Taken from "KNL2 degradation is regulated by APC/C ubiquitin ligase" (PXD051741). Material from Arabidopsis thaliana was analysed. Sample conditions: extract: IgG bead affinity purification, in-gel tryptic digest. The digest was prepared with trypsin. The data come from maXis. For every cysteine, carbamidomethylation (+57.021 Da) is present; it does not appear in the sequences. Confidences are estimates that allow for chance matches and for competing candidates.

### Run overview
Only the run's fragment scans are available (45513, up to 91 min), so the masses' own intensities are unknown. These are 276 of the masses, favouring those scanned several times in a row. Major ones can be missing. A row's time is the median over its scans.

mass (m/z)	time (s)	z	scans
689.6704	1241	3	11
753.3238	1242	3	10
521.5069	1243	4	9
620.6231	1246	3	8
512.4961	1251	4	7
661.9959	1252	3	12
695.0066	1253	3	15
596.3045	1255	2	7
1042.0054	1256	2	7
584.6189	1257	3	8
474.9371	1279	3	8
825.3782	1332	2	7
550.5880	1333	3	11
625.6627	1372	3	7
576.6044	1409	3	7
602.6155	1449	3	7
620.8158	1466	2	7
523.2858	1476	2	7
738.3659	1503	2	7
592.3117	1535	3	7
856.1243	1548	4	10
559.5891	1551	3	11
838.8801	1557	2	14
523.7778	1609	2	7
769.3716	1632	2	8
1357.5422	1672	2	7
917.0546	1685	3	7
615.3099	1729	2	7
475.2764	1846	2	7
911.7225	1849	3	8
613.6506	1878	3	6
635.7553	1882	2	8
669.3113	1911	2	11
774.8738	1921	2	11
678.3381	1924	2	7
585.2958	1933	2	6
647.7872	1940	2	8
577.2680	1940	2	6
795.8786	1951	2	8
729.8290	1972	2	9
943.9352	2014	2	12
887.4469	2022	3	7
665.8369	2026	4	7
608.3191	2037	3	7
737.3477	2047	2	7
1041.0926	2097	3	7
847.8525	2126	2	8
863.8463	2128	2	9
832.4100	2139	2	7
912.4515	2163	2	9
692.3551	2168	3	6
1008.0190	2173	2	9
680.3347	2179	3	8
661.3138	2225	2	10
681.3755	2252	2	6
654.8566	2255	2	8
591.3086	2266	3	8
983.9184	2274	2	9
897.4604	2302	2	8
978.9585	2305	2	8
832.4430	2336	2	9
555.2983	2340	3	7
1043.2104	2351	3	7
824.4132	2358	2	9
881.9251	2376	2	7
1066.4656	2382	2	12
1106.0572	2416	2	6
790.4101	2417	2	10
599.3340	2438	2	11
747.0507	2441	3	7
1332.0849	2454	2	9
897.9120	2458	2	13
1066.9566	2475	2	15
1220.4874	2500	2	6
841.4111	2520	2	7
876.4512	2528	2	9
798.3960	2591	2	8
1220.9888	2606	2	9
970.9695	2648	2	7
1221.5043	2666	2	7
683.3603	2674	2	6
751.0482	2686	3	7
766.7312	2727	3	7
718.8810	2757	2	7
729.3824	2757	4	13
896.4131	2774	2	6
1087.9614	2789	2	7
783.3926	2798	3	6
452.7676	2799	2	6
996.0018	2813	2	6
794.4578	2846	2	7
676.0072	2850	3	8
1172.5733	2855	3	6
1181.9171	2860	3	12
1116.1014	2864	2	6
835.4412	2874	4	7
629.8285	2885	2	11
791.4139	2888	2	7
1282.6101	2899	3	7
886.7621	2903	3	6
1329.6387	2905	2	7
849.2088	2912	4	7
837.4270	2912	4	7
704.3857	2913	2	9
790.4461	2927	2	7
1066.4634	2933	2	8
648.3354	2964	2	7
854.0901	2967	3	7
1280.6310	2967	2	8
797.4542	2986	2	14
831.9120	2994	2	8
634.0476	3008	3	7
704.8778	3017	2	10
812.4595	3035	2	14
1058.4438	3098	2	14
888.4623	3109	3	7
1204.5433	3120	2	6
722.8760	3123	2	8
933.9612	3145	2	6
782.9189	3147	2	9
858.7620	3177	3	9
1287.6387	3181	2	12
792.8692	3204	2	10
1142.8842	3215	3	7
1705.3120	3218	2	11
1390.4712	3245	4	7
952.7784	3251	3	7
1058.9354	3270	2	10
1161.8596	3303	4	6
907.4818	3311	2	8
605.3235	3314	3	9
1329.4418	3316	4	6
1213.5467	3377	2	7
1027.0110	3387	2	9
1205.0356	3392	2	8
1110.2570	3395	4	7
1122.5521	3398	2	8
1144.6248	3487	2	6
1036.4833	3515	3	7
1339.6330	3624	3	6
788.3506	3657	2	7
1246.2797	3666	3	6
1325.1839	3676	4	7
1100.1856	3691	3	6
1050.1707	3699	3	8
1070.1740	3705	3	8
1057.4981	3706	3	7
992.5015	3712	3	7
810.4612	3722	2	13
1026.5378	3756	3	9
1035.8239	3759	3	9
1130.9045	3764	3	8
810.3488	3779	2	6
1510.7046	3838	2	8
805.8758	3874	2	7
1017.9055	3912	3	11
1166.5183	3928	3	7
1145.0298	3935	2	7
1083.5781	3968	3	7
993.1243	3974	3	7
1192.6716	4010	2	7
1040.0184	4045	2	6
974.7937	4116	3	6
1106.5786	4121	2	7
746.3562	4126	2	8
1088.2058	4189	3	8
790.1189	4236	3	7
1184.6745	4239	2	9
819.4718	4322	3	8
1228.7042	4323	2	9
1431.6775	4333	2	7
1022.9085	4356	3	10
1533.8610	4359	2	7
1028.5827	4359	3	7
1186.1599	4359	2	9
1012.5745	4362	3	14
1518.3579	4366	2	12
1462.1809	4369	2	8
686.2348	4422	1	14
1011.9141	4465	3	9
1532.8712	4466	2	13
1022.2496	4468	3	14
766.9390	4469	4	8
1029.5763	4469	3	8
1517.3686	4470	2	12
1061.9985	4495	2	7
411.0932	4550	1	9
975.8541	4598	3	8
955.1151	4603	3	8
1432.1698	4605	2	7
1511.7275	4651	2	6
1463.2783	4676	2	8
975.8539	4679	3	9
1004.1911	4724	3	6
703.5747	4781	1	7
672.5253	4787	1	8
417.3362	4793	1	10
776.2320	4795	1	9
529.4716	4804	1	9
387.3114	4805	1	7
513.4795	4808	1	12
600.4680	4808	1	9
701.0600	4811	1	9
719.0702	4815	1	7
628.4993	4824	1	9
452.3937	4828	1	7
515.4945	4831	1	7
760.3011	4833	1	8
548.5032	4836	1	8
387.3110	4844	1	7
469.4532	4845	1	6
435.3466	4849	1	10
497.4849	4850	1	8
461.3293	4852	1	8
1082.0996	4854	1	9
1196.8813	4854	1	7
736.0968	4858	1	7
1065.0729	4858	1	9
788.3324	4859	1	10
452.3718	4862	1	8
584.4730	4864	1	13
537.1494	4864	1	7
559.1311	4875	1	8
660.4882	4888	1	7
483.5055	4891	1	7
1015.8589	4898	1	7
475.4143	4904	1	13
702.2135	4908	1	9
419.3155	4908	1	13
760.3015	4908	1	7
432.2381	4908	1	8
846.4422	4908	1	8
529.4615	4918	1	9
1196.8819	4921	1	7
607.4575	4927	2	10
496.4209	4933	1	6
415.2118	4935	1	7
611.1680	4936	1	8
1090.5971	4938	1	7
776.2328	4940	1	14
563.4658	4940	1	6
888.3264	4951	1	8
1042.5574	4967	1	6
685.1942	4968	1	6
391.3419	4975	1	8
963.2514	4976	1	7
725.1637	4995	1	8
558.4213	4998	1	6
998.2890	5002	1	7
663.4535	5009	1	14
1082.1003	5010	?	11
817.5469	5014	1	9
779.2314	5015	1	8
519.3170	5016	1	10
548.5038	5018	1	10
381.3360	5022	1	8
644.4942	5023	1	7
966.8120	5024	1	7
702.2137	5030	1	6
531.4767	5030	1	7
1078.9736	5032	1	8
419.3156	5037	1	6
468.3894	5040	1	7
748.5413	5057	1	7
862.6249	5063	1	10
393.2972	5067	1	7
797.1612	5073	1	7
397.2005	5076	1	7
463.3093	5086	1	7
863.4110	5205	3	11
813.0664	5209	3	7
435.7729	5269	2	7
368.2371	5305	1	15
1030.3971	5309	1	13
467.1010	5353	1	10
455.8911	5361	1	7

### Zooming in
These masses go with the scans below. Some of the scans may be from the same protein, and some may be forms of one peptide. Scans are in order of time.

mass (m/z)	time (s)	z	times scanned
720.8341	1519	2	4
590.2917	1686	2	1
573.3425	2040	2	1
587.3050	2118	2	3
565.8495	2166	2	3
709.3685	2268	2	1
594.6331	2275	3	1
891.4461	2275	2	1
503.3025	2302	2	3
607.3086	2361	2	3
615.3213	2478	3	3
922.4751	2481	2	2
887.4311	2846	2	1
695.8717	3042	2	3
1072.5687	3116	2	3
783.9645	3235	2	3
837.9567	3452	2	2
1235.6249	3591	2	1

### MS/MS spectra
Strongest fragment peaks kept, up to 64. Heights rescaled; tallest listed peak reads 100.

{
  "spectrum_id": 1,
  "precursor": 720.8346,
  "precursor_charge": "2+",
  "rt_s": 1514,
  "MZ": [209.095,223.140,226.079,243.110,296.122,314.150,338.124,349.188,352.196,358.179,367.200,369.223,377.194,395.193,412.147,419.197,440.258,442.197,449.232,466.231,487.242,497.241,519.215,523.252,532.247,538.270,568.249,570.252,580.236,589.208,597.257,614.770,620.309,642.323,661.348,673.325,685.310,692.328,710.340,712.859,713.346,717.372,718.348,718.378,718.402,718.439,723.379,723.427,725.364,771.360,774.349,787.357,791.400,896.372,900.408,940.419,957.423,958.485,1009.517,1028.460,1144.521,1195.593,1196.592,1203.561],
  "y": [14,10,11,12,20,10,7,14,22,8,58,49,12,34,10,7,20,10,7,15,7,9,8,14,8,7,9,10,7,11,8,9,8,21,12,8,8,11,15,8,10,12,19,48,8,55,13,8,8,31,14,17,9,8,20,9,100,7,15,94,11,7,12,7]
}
ID: EPSVAGEESDAPPR
Probability correct: 0.99
Other candidates: none found
Marked peaks: {"369.223": "y3", "440.258": "y4", "642.323": "y6", "771.360": "y7", "900.408": "y8", "957.423": "y9", "1028.460": "y10", "352.196": "y3-NH3", "442.197": "y8-NH3^2", "296.122": "b3-H2O", "395.193": "b4-H2O", "466.231": "b5-H2O", "523.252": "b6-H2O"}

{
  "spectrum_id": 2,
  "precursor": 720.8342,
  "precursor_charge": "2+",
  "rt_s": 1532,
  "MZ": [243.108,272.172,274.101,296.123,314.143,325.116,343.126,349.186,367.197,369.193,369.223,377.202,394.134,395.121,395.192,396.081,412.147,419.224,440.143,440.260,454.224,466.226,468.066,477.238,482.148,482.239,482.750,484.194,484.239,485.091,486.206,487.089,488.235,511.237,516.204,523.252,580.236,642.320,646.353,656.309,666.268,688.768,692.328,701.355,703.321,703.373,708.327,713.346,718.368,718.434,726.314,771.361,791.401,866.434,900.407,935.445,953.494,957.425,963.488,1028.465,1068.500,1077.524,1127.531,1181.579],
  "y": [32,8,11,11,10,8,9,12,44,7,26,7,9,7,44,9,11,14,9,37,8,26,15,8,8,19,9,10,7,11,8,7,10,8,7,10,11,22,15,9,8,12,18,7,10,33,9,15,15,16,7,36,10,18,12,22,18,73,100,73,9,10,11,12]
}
The same precursor as scan 1 and at about the same time. Recurring here: scan 1's y3, y4, y6, y7, y8, y9 and y10.
ID: EPSVAGEESDAPPR
Probability correct: 0.99
Other candidates: none found
Marked peaks: {"272.172": "y2", "369.223": "y3", "440.260": "y4", "642.320": "y6", "771.361": "y7", "900.407": "y8", "957.425": "y9", "1028.465": "y10", "1127.531": "y11", "656.309": "y13^2", "484.239": "b5", "296.123": "b3-H2O", "395.192": "b4-H2O", "466.226": "b5-H2O", "523.252": "b6-H2O", "274.101": "internal SDA"}

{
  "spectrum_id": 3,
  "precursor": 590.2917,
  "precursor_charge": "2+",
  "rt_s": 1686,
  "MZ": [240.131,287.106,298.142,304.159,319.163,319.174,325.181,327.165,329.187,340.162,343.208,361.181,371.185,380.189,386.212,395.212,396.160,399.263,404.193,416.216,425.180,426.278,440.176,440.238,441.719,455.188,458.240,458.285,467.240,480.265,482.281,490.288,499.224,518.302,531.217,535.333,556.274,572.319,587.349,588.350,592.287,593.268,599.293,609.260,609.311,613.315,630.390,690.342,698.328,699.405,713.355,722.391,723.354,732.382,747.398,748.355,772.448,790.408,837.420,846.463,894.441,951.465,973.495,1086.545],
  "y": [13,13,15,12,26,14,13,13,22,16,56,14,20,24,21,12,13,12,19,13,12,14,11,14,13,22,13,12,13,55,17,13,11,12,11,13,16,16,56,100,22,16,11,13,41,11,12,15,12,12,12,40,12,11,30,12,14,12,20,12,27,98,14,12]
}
ID: DLGGDLEHPAR
Probability correct: 0.99
Other candidates: none found
Marked peaks: {"343.208": "y3", "480.265": "y4", "609.311": "y5", "722.391": "y6", "837.420": "y7", "894.441": "y8", "951.465": "y9", "592.287": "y5-NH3", "440.176": "b5-H2O", "380.189": "internal LEH"}

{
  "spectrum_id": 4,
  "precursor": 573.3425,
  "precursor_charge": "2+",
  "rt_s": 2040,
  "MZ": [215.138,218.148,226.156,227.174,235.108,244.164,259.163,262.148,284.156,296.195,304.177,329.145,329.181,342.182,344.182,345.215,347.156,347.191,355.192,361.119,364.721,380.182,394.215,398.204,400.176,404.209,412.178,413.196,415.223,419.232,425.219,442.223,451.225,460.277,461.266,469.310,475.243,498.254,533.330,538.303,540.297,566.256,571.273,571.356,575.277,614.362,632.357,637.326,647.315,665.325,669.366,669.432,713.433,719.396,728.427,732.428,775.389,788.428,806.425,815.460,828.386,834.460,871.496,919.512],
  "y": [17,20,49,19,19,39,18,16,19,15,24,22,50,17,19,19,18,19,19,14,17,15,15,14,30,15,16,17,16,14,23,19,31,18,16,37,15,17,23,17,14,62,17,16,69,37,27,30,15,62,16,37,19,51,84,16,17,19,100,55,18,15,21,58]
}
ID: LIISSATIEAK
Probability correct: 0.85
Other candidates: LIISSATLEAK - 0.10
The I/L forms fit the peaks equally well.
Marked peaks, assuming the first: {"218.148": "y2", "347.191": "y3", "460.277": "y4", "632.357": "y6", "719.396": "y7", "806.425": "y8", "919.512": "y9", "227.174": "b2", "329.181": "y3-H2O", "614.362": "y6-H2O", "788.428": "y8-H2O", "344.182": "internal TIE", "347.156": "internal SSAT"}

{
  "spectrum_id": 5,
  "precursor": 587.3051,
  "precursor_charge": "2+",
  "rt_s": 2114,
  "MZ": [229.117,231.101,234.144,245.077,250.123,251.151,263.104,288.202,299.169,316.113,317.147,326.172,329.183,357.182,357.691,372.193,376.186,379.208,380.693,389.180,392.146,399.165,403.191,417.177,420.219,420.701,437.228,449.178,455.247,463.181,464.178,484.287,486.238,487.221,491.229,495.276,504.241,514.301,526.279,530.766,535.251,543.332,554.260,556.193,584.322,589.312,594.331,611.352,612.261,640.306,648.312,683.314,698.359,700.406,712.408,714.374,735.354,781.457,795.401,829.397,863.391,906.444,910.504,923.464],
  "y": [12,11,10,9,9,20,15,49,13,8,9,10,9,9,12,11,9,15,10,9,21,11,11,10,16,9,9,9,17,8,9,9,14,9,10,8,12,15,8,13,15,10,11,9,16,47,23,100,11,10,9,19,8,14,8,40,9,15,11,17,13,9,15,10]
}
ID: IHQLFDWSK
Probability correct: 0.90
Other candidates: none found
Marked peaks: {"234.144": "y2", "420.219": "y3", "535.251": "y4", "795.401": "y6", "923.464": "y7", "530.766": "y8^2", "251.151": "b2", "379.208": "b3", "403.191": "y3-NH3", "906.444": "y7-NH3"}
Further peaks fit a co-eluting peptide: FDEAVPPLER [z=2] - b2 263.104, b3 392.146, b4 463.181, y4 514.301, y5 611.352, y7 781.457, y8 910.504

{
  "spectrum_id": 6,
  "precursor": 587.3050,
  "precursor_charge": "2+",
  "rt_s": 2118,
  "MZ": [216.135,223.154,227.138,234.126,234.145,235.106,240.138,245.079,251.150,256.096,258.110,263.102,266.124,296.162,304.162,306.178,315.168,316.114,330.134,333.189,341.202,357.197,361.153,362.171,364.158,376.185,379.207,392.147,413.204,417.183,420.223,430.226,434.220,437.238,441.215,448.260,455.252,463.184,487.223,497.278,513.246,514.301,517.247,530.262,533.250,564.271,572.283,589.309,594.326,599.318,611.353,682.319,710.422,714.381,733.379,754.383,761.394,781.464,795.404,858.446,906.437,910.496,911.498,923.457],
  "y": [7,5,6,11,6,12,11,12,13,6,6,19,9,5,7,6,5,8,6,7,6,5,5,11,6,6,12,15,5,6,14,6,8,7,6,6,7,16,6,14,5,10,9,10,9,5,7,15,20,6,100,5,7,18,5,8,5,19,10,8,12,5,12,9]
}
The same precursor as scan 5 and at about the same time. The peaks in common include that scan's b2, b3, y2, y3, y6 and y7.
ID: IHQLFDWSK
Probability correct: 0.99
Other candidates: none found
Marked peaks: {"234.145": "y2", "420.223": "y3", "682.319": "y5", "795.404": "y6", "923.457": "y7", "251.150": "b2", "379.207": "b3", "754.383": "b6", "216.135": "y2-H2O", "906.437": "y7-NH3", "223.154": "a2"}
Further peaks fit a co-eluting peptide: FDEAVPPLER [z=2] - b2 263.102, y2 304.162, b3 392.147, b4 463.184, y4 514.301, y5 611.353, y6 710.422, y8 910.496

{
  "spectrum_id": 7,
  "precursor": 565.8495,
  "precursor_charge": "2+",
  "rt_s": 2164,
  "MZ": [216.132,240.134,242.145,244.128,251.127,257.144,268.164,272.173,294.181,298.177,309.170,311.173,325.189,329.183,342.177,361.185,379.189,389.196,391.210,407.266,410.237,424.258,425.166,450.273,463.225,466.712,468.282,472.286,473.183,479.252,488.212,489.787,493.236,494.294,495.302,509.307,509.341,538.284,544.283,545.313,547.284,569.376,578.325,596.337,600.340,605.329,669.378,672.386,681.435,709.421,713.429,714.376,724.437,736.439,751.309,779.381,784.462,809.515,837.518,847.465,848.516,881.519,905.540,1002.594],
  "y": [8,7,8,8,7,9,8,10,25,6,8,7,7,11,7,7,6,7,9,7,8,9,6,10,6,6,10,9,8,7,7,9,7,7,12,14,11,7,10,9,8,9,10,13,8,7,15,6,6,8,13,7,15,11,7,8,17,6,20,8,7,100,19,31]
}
ID: KPGLLQSLFK
Probability correct: 0.99
Other candidates: none found
Marked peaks: {"294.181": "y2", "407.266": "y3", "494.294": "y4", "848.516": "y7", "905.540": "y8", "1002.594": "y9", "509.341": "b5", "724.437": "b7", "837.518": "b8", "605.329": "y5-NH3", "268.164": "internal PGL", "329.183": "internal LQS", "509.307": "internal PGLLQ", "596.337": "internal PGLLQS"}

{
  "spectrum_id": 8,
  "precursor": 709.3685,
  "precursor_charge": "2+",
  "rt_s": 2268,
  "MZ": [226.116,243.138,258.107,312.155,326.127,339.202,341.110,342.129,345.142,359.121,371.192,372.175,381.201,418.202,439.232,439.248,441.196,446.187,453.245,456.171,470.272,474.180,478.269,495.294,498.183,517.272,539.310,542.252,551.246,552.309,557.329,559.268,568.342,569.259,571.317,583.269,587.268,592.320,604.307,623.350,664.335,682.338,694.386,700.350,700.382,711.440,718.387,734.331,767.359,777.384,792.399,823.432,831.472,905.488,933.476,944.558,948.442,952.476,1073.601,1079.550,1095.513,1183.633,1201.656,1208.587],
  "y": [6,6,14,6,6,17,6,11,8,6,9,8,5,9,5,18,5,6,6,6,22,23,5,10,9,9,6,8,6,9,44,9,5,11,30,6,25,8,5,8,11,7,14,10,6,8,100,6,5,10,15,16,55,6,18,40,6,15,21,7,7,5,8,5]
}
ID: SEQELIFTPTPR
Probability correct: 0.99
Other candidates: none found
Marked peaks: {"470.272": "y4", "571.317": "y5", "718.387": "y6", "831.472": "y7", "944.558": "y8", "1073.601": "y9", "1201.656": "y10", "345.142": "b3", "474.180": "b4", "587.268": "b5", "700.350": "b6", "453.245": "y4-NH3", "700.382": "y6-H2O", "1183.633": "y10-H2O", "592.320": "y10-H2O^2", "456.171": "b4-H2O", "569.259": "b5-H2O", "682.338": "b6-H2O", "446.187": "a4", "559.268": "a5", "258.107": "internal EQ", "371.192": "internal QEL"}

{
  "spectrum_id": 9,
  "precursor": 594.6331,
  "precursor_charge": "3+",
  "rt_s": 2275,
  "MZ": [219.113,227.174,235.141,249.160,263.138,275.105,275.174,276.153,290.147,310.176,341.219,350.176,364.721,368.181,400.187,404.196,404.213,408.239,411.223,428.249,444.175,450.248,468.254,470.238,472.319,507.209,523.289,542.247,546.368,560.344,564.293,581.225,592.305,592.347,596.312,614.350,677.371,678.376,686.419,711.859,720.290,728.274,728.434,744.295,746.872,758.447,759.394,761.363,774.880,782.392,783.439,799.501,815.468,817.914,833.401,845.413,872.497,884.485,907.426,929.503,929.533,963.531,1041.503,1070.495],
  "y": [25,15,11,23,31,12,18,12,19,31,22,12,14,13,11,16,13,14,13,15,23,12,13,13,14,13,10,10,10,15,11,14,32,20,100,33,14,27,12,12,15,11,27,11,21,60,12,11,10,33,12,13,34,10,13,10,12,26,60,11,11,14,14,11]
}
ID: FAAAEGDHVTFLNVYK
Probability correct: 0.90
Other candidates: none found
Marked peaks: {"310.176": "y2", "523.289": "y4", "783.439": "y6", "884.485": "y7", "746.872": "y13^2", "782.392": "y14^2", "817.914": "y15^2", "219.113": "b2", "290.147": "b3"}

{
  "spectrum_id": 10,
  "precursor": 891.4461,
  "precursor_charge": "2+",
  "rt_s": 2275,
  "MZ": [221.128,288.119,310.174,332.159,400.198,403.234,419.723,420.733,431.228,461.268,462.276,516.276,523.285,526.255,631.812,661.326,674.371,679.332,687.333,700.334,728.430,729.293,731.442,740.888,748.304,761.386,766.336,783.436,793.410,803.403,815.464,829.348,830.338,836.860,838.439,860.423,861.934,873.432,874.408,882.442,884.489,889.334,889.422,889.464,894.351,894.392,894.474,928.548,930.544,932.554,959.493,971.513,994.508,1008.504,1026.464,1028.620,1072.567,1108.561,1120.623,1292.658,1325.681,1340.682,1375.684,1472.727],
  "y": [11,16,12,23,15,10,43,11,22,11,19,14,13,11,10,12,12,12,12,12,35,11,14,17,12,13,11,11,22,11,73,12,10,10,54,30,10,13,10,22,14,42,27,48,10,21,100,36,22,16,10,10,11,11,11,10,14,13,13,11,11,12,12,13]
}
The same neutral mass as scan 9, in a different charge state and at about the same time. Shared peaks include that scan's y2, y4, y6 and y7.
ID: FAAAEGDHVTFLNVYK
Probability correct: 0.90
Other candidates: none found
Marked peaks: {"310.174": "y2", "523.285": "y4", "783.436": "y6", "884.489": "y7", "1120.623": "y9", "1292.658": "y11", "687.333": "b13^2", "1472.727": "b14", "882.442": "parent-H2O^2"}

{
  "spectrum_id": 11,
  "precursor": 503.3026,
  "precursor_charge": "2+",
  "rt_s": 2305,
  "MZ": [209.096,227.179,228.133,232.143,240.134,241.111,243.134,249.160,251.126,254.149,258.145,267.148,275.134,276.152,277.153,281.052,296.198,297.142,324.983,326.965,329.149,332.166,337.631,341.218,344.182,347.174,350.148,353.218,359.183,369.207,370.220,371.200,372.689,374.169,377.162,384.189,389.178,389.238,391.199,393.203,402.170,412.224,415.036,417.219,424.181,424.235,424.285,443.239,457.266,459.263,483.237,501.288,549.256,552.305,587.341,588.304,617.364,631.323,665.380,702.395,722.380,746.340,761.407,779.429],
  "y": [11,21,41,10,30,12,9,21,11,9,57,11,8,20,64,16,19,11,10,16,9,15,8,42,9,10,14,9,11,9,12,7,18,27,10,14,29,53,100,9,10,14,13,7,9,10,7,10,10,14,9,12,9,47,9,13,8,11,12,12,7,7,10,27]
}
ID: LLNLYLEK
Probability correct: 0.98
Other candidates: none found
Marked peaks: {"276.152": "y2", "389.238": "y3", "552.305": "y4", "665.380": "y5", "779.429": "y6", "227.179": "b2", "341.218": "b3", "617.364": "b5", "258.145": "y2-H2O", "761.407": "y6-H2O", "391.199": "internal NLY"}

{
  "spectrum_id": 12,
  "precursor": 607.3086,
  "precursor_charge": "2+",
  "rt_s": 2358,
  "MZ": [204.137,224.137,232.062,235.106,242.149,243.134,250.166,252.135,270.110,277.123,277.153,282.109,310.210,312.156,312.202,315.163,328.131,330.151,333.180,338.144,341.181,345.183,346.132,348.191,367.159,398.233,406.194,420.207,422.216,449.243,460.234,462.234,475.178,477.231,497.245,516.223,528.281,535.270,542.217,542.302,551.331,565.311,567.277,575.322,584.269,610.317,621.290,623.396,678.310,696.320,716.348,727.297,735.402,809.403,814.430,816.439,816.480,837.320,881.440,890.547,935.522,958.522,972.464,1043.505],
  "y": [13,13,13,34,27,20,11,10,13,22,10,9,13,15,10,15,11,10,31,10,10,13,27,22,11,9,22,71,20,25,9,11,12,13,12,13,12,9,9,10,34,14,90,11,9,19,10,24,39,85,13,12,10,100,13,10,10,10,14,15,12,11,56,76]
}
ID: GIAYLEFSEGK
Probability correct: 0.99
Other candidates: none found
Marked peaks: {"204.137": "y2", "333.180": "y3", "420.207": "y4", "567.277": "y5", "696.320": "y6", "809.403": "y7", "972.464": "y8", "1043.505": "y9", "242.149": "b3", "881.440": "b8", "315.163": "y3-H2O", "678.310": "y6-H2O", "224.137": "b3-H2O", "235.106": "internal AY", "243.134": "internal LE", "277.153": "internal YL", "348.191": "internal IAY", "406.194": "internal YLE", "477.231": "internal AYLE"}

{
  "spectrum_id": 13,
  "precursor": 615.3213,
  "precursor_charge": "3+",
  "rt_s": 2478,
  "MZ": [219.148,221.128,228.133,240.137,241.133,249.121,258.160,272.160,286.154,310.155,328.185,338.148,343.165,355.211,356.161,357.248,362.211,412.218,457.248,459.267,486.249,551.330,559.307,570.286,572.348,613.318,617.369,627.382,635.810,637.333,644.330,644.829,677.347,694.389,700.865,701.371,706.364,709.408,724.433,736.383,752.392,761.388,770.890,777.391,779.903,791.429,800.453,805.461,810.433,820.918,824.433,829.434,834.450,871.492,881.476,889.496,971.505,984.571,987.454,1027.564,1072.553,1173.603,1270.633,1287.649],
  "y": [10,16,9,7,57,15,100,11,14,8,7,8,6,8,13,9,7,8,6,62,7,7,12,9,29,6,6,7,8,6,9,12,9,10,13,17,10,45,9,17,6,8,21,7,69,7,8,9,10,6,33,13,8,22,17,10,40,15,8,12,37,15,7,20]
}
ID: WVSAINTTFDHIGGGLR
Probability correct: 0.99
Other candidates: none found
Marked peaks: {"459.267": "y5", "572.348": "y6", "709.408": "y7", "355.211": "y7^2", "824.433": "y8", "971.505": "y9", "486.249": "y9^2", "1072.553": "y10", "1173.603": "y11", "1287.649": "y12", "644.330": "y12^2", "700.865": "y13^2", "736.383": "y14^2", "779.903": "y15^2", "829.434": "y16^2", "286.154": "b2", "1270.633": "y12-NH3", "635.810": "y12-NH3^2", "770.890": "y15-H2O^2", "820.918": "y16-NH3^2", "258.160": "a2", "221.128": "internal TF-CO", "228.133": "internal IN", "249.121": "internal TF", "272.160": "internal SAI", "644.829": "y12^2+i", "701.371": "y13^2+i"}

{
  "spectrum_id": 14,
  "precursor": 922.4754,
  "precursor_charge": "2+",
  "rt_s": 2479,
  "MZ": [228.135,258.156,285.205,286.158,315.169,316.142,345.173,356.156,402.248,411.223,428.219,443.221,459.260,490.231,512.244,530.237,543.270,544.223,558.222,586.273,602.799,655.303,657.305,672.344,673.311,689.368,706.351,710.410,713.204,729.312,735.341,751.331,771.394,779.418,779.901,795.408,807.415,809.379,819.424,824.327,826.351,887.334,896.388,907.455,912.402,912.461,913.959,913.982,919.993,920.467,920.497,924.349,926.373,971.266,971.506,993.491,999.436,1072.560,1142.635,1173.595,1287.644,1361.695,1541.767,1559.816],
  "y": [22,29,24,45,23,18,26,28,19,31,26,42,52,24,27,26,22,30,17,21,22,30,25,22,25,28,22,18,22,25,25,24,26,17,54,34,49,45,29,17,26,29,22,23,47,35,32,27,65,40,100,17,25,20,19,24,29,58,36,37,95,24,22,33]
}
The same neutral mass as scan 13, at another charge and at about the same time. Shared peaks include scan 13's b2, y5, y9, y10, y11, y12 and y15^2.
ID: WVSAINTTFDHIGGGLR
Probability correct: 0.90
Other candidates: none found
Marked peaks: {"402.248": "y4", "459.260": "y5", "971.506": "y9", "1072.560": "y10", "1173.595": "y11", "1287.644": "y12", "779.901": "y15^2", "286.158": "b2", "807.415": "y8-NH3", "1541.767": "y15-NH3", "771.394": "y15-NH3^2", "258.156": "a2", "913.959": "parent-NH3^2", "228.135": "internal IGG"}

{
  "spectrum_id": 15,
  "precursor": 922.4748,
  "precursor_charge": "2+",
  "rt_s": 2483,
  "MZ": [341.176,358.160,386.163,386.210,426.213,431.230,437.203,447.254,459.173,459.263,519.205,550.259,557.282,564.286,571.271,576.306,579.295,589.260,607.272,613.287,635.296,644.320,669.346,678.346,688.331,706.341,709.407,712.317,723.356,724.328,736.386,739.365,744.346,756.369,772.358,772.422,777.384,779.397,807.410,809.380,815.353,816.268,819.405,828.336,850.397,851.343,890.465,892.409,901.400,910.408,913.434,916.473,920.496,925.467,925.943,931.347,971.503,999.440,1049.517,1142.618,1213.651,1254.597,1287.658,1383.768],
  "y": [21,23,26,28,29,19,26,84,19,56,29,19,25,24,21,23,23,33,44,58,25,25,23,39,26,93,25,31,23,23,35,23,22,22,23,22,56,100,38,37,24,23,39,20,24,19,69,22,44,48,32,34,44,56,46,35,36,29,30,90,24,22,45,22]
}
The same precursor as scan 14 and at about the same time. The peaks in common include that scan's y5, y9 and y12.
ID: WVSAINTTFDHIGGGLR
Probability correct: 0.90
Other candidates: none found
Marked peaks: {"459.263": "y5", "709.407": "y7", "971.503": "y9", "1287.658": "y12", "644.320": "y12^2", "736.386": "y14^2", "807.410": "y8-NH3", "426.213": "b4-H2O", "1254.597": "b11-H2O"}

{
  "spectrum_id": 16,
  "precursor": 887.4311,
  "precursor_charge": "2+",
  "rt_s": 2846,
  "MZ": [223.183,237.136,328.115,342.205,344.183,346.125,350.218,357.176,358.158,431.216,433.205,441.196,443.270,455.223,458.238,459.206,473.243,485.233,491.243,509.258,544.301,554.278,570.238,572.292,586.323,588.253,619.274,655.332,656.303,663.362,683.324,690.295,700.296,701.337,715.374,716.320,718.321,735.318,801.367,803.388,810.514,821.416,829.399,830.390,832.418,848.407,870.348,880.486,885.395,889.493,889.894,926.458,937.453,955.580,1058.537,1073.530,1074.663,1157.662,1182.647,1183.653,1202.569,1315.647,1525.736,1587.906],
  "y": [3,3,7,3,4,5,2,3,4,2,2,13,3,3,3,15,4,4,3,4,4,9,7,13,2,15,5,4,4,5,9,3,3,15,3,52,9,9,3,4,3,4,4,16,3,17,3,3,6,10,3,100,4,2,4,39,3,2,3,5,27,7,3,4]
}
ID: IDETLEFPLPGEEER
Probability correct: 0.99
Other candidates: none found
Marked peaks: {"433.205": "y3", "619.274": "y5", "716.320": "y6", "829.399": "y7", "926.458": "y8", "1073.530": "y9", "1202.569": "y10", "1315.647": "y11", "358.158": "b3", "459.206": "b4", "572.292": "b5", "701.337": "b6", "848.407": "b7", "1058.537": "b9", "455.223": "y8-NH3^2", "441.196": "b4-H2O", "554.278": "b5-H2O", "683.324": "b6-H2O", "830.390": "b7-H2O", "431.216": "a4", "544.301": "a5", "328.115": "internal DET-H2O", "344.183": "internal ETL", "346.125": "internal DET"}

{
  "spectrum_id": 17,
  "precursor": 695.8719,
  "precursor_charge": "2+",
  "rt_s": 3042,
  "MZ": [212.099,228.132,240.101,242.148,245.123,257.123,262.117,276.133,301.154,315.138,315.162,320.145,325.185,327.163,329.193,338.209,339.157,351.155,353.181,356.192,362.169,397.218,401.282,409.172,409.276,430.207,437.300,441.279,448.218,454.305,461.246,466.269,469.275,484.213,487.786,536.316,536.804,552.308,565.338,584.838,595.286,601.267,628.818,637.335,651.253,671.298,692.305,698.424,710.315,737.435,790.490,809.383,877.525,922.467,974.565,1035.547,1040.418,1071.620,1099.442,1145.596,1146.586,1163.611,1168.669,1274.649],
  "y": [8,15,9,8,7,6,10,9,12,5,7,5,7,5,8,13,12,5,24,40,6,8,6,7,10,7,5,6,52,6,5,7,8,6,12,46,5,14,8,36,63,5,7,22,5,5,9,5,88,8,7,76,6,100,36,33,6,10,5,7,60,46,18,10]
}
ID: no reliable match

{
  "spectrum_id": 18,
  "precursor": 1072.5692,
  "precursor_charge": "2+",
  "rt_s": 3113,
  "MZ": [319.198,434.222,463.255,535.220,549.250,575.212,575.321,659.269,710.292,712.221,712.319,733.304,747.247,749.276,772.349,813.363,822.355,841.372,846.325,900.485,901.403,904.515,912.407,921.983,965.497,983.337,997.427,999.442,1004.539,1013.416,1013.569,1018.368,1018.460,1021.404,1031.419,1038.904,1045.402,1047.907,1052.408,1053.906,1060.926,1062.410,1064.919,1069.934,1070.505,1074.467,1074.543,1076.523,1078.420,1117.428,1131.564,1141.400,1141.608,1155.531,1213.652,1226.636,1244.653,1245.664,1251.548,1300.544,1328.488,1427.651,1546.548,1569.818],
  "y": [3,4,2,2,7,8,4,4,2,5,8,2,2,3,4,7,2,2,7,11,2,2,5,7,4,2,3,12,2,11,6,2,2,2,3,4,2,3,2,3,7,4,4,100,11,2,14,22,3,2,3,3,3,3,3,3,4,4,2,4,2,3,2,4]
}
ID: LTSPTGFQVAELPLDPMISK
Probability correct: 0.90
Other candidates: none found
Marked peaks: {"575.321": "y5", "900.485": "y8", "1013.569": "y9", "1213.652": "y11", "921.983": "y17^2", "965.497": "y18^2", "1131.564": "b11", "1244.653": "b12", "1569.818": "b15", "1226.636": "b12-H2O", "1245.664": "b12+i"}

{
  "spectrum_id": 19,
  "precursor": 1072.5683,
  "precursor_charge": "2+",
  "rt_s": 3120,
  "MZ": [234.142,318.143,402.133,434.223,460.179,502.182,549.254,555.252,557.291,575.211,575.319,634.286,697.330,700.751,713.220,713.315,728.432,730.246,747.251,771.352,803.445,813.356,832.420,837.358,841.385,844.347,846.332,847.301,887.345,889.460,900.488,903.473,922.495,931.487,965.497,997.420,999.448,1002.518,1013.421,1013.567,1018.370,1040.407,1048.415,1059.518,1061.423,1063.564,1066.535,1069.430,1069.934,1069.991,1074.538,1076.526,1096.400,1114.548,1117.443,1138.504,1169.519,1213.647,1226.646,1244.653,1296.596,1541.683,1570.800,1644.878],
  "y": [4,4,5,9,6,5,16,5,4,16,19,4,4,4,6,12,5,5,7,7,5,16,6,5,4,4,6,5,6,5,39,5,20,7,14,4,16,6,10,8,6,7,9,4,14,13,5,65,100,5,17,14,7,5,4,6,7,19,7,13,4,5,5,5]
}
Same precursor as scan 18 and at about the same time. Recurring here: scan 18's b12, y5, y8, y9, y11 and y18^2.
ID: LTSPTGFQVAELPLDPMISK
Probability correct: 0.99
Other candidates: none found
Marked peaks: {"234.142": "y2", "575.319": "y5", "803.445": "y7", "900.488": "y8", "1013.567": "y9", "1213.647": "y11", "1644.878": "y15", "965.497": "y18^2", "557.291": "b6", "832.420": "b8", "931.487": "b9", "1002.518": "b10", "1244.653": "b12", "1570.800": "y14-NH3", "1114.548": "b11-NH3", "1226.646": "b12-H2O", "1063.564": "parent-H2O^2"}

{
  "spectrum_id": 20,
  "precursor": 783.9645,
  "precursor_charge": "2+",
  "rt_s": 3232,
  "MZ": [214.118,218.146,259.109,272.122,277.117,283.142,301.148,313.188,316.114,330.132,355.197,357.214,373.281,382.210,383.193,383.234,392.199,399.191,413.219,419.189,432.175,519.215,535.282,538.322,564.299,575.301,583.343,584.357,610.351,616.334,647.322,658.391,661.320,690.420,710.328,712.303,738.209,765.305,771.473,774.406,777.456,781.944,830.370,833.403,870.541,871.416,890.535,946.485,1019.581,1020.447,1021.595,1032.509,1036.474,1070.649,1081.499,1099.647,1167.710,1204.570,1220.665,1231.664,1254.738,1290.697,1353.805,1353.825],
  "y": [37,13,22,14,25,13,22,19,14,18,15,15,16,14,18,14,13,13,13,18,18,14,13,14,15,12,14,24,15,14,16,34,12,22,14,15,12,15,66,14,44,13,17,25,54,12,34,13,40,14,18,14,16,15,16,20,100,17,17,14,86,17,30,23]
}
ID: VNVSPSLVLELLQR
Probability correct: 0.99
Other candidates: none found
Marked peaks: {"658.391": "y5", "771.473": "y6", "870.541": "y7", "1070.649": "y9", "1167.710": "y10", "584.357": "y10^2", "1254.738": "y11", "1353.805": "y12", "214.118": "b2", "313.188": "b3", "382.210": "b4-H2O", "383.193": "b4-NH3", "272.122": "internal SPS", "283.142": "internal NVS-H2O", "301.148": "internal NVS"}

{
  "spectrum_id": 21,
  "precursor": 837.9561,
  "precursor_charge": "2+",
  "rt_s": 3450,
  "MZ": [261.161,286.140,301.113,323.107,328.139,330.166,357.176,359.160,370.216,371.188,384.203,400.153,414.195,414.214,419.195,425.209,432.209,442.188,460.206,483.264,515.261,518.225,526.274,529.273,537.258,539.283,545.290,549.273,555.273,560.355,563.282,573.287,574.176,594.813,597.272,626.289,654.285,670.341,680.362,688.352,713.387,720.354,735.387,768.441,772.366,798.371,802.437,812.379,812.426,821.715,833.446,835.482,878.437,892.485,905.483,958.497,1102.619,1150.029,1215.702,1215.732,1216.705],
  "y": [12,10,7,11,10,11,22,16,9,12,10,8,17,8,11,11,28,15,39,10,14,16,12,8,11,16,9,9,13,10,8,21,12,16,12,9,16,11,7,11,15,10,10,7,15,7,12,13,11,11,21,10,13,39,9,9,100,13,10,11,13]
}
ID: N[Deamidated]SSGLLPLPLYSGLSR
Probability correct: 0.80
Other candidates: anything else - 0.20
Marked peaks: {"892.485": "y8", "1102.619": "y10", "1215.702": "y11", "460.206": "b5", "573.287": "b6", "670.341": "b7", "442.188": "b5-H2O", "555.273": "b6-H2O", "432.209": "a5", "545.290": "a6", "1216.705": "y11+i"}

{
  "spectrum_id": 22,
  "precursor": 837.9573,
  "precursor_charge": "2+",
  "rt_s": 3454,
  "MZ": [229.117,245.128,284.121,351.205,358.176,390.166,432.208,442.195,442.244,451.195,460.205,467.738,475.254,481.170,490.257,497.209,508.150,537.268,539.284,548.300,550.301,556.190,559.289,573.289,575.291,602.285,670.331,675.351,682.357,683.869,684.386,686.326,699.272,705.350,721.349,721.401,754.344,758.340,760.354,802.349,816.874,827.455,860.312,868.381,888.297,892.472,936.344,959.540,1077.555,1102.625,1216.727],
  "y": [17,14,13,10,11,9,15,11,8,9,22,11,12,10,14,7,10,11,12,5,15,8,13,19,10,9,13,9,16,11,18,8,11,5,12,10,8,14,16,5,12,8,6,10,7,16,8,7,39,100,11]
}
ID: N[Deamidated]SSGLLPLPLYSGLSR
Probability correct: 0.65
Other candidates: anything else - 0.35
Marked peaks: {"682.357": "y6", "892.472": "y8", "1102.625": "y10", "460.205": "b5", "573.289": "b6", "670.331": "b7", "245.128": "y2-NH3", "442.195": "b5-H2O", "432.208": "a5"}

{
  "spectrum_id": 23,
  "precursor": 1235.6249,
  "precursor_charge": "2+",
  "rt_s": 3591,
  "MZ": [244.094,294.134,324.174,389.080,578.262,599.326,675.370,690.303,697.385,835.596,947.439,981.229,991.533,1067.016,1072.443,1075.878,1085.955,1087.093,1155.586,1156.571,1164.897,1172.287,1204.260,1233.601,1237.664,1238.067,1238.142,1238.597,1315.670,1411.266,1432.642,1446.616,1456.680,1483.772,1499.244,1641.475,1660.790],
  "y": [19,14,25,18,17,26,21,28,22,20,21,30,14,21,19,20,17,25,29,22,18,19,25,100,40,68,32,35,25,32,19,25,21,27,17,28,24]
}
ID: ALGIDNILGFDWPAPPSSEAMIR
Probability correct: 0.60
Other candidates: anything else - 0.40
Marked peaks: {"1155.586": "y11", "1456.680": "y13", "1660.790": "y15", "697.385": "b7", "1315.670": "b12", "1483.772": "b14"}

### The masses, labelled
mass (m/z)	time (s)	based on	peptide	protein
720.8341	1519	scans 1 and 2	EPSVAGEESDAPPR	hypothetical protein (A0A7G2F8C9)
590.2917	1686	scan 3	DLGGDLEHPAR	Ubiquitin-like domain-containing protein (Q9FH07)
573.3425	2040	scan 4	LIISSATIEAK	At4g18465 (or a close relative)
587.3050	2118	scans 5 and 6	IHQLFDWSK	hypothetical protein (A0A7G2F8C9)
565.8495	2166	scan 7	KPGLLQSLFK	hypothetical protein (A0A7G2F8C9)
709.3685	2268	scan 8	SEQELIFTPTPR	At4g18465
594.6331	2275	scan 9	FAAAEGDHVTFLNVYK	At4g18465
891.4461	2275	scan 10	FAAAEGDHVTFLNVYK	At4g18465
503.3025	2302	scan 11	LLNLYLEK	hypothetical protein (A0A7G2F8C9)
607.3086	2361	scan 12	GIAYLEFSEGK	NUCL1
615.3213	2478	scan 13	WVSAINTTFDHIGGGLR	hypothetical protein (A0A7G2F8C9)
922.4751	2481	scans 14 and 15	WVSAINTTFDHIGGGLR	hypothetical protein (A0A7G2F8C9)
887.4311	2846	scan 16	IDETLEFPLPGEEER	hypothetical protein (A0A7G2F8C9)
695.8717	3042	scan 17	unknown	-
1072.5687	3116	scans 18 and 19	LTSPTGFQVAELPLDPMISK	At4g18465
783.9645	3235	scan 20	VNVSPSLVLELLQR	AP4M
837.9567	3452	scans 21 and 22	N[Deamidated]SSGLLPLPLYSGLSR (uncertain)	At4g18465, if the peptide is right
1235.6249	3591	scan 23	ALGIDNILGFDWPAPPSSEAMIR (uncertain)	At4g18465, if the peptide is right

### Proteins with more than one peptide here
- Scans 1, 2, 5, 6, 7, 11, 13, 14, 15 and 16: 6 peptides of hypothetical protein (AT9943_LOCUS19349, A0A7G2F8C9). These scans cover residues 60-73, 277-293, 453-461, 528-542, 545-552 and 561-570 of its 652 residues.
- Scans 4, 8, 9, 10, 18 and 19: 4 peptides of Probable pre-mRNA-splicing factor ATP-dependent RNA helicase DEAH9 (At4g18465, F4JRJ6). These scans cover residues 198-208, 321-332, 475-494 and 538-553 of its 695 residues. 1 of the peptides could also come from a close relative. Scans 21, 22 and 23 may belong here too.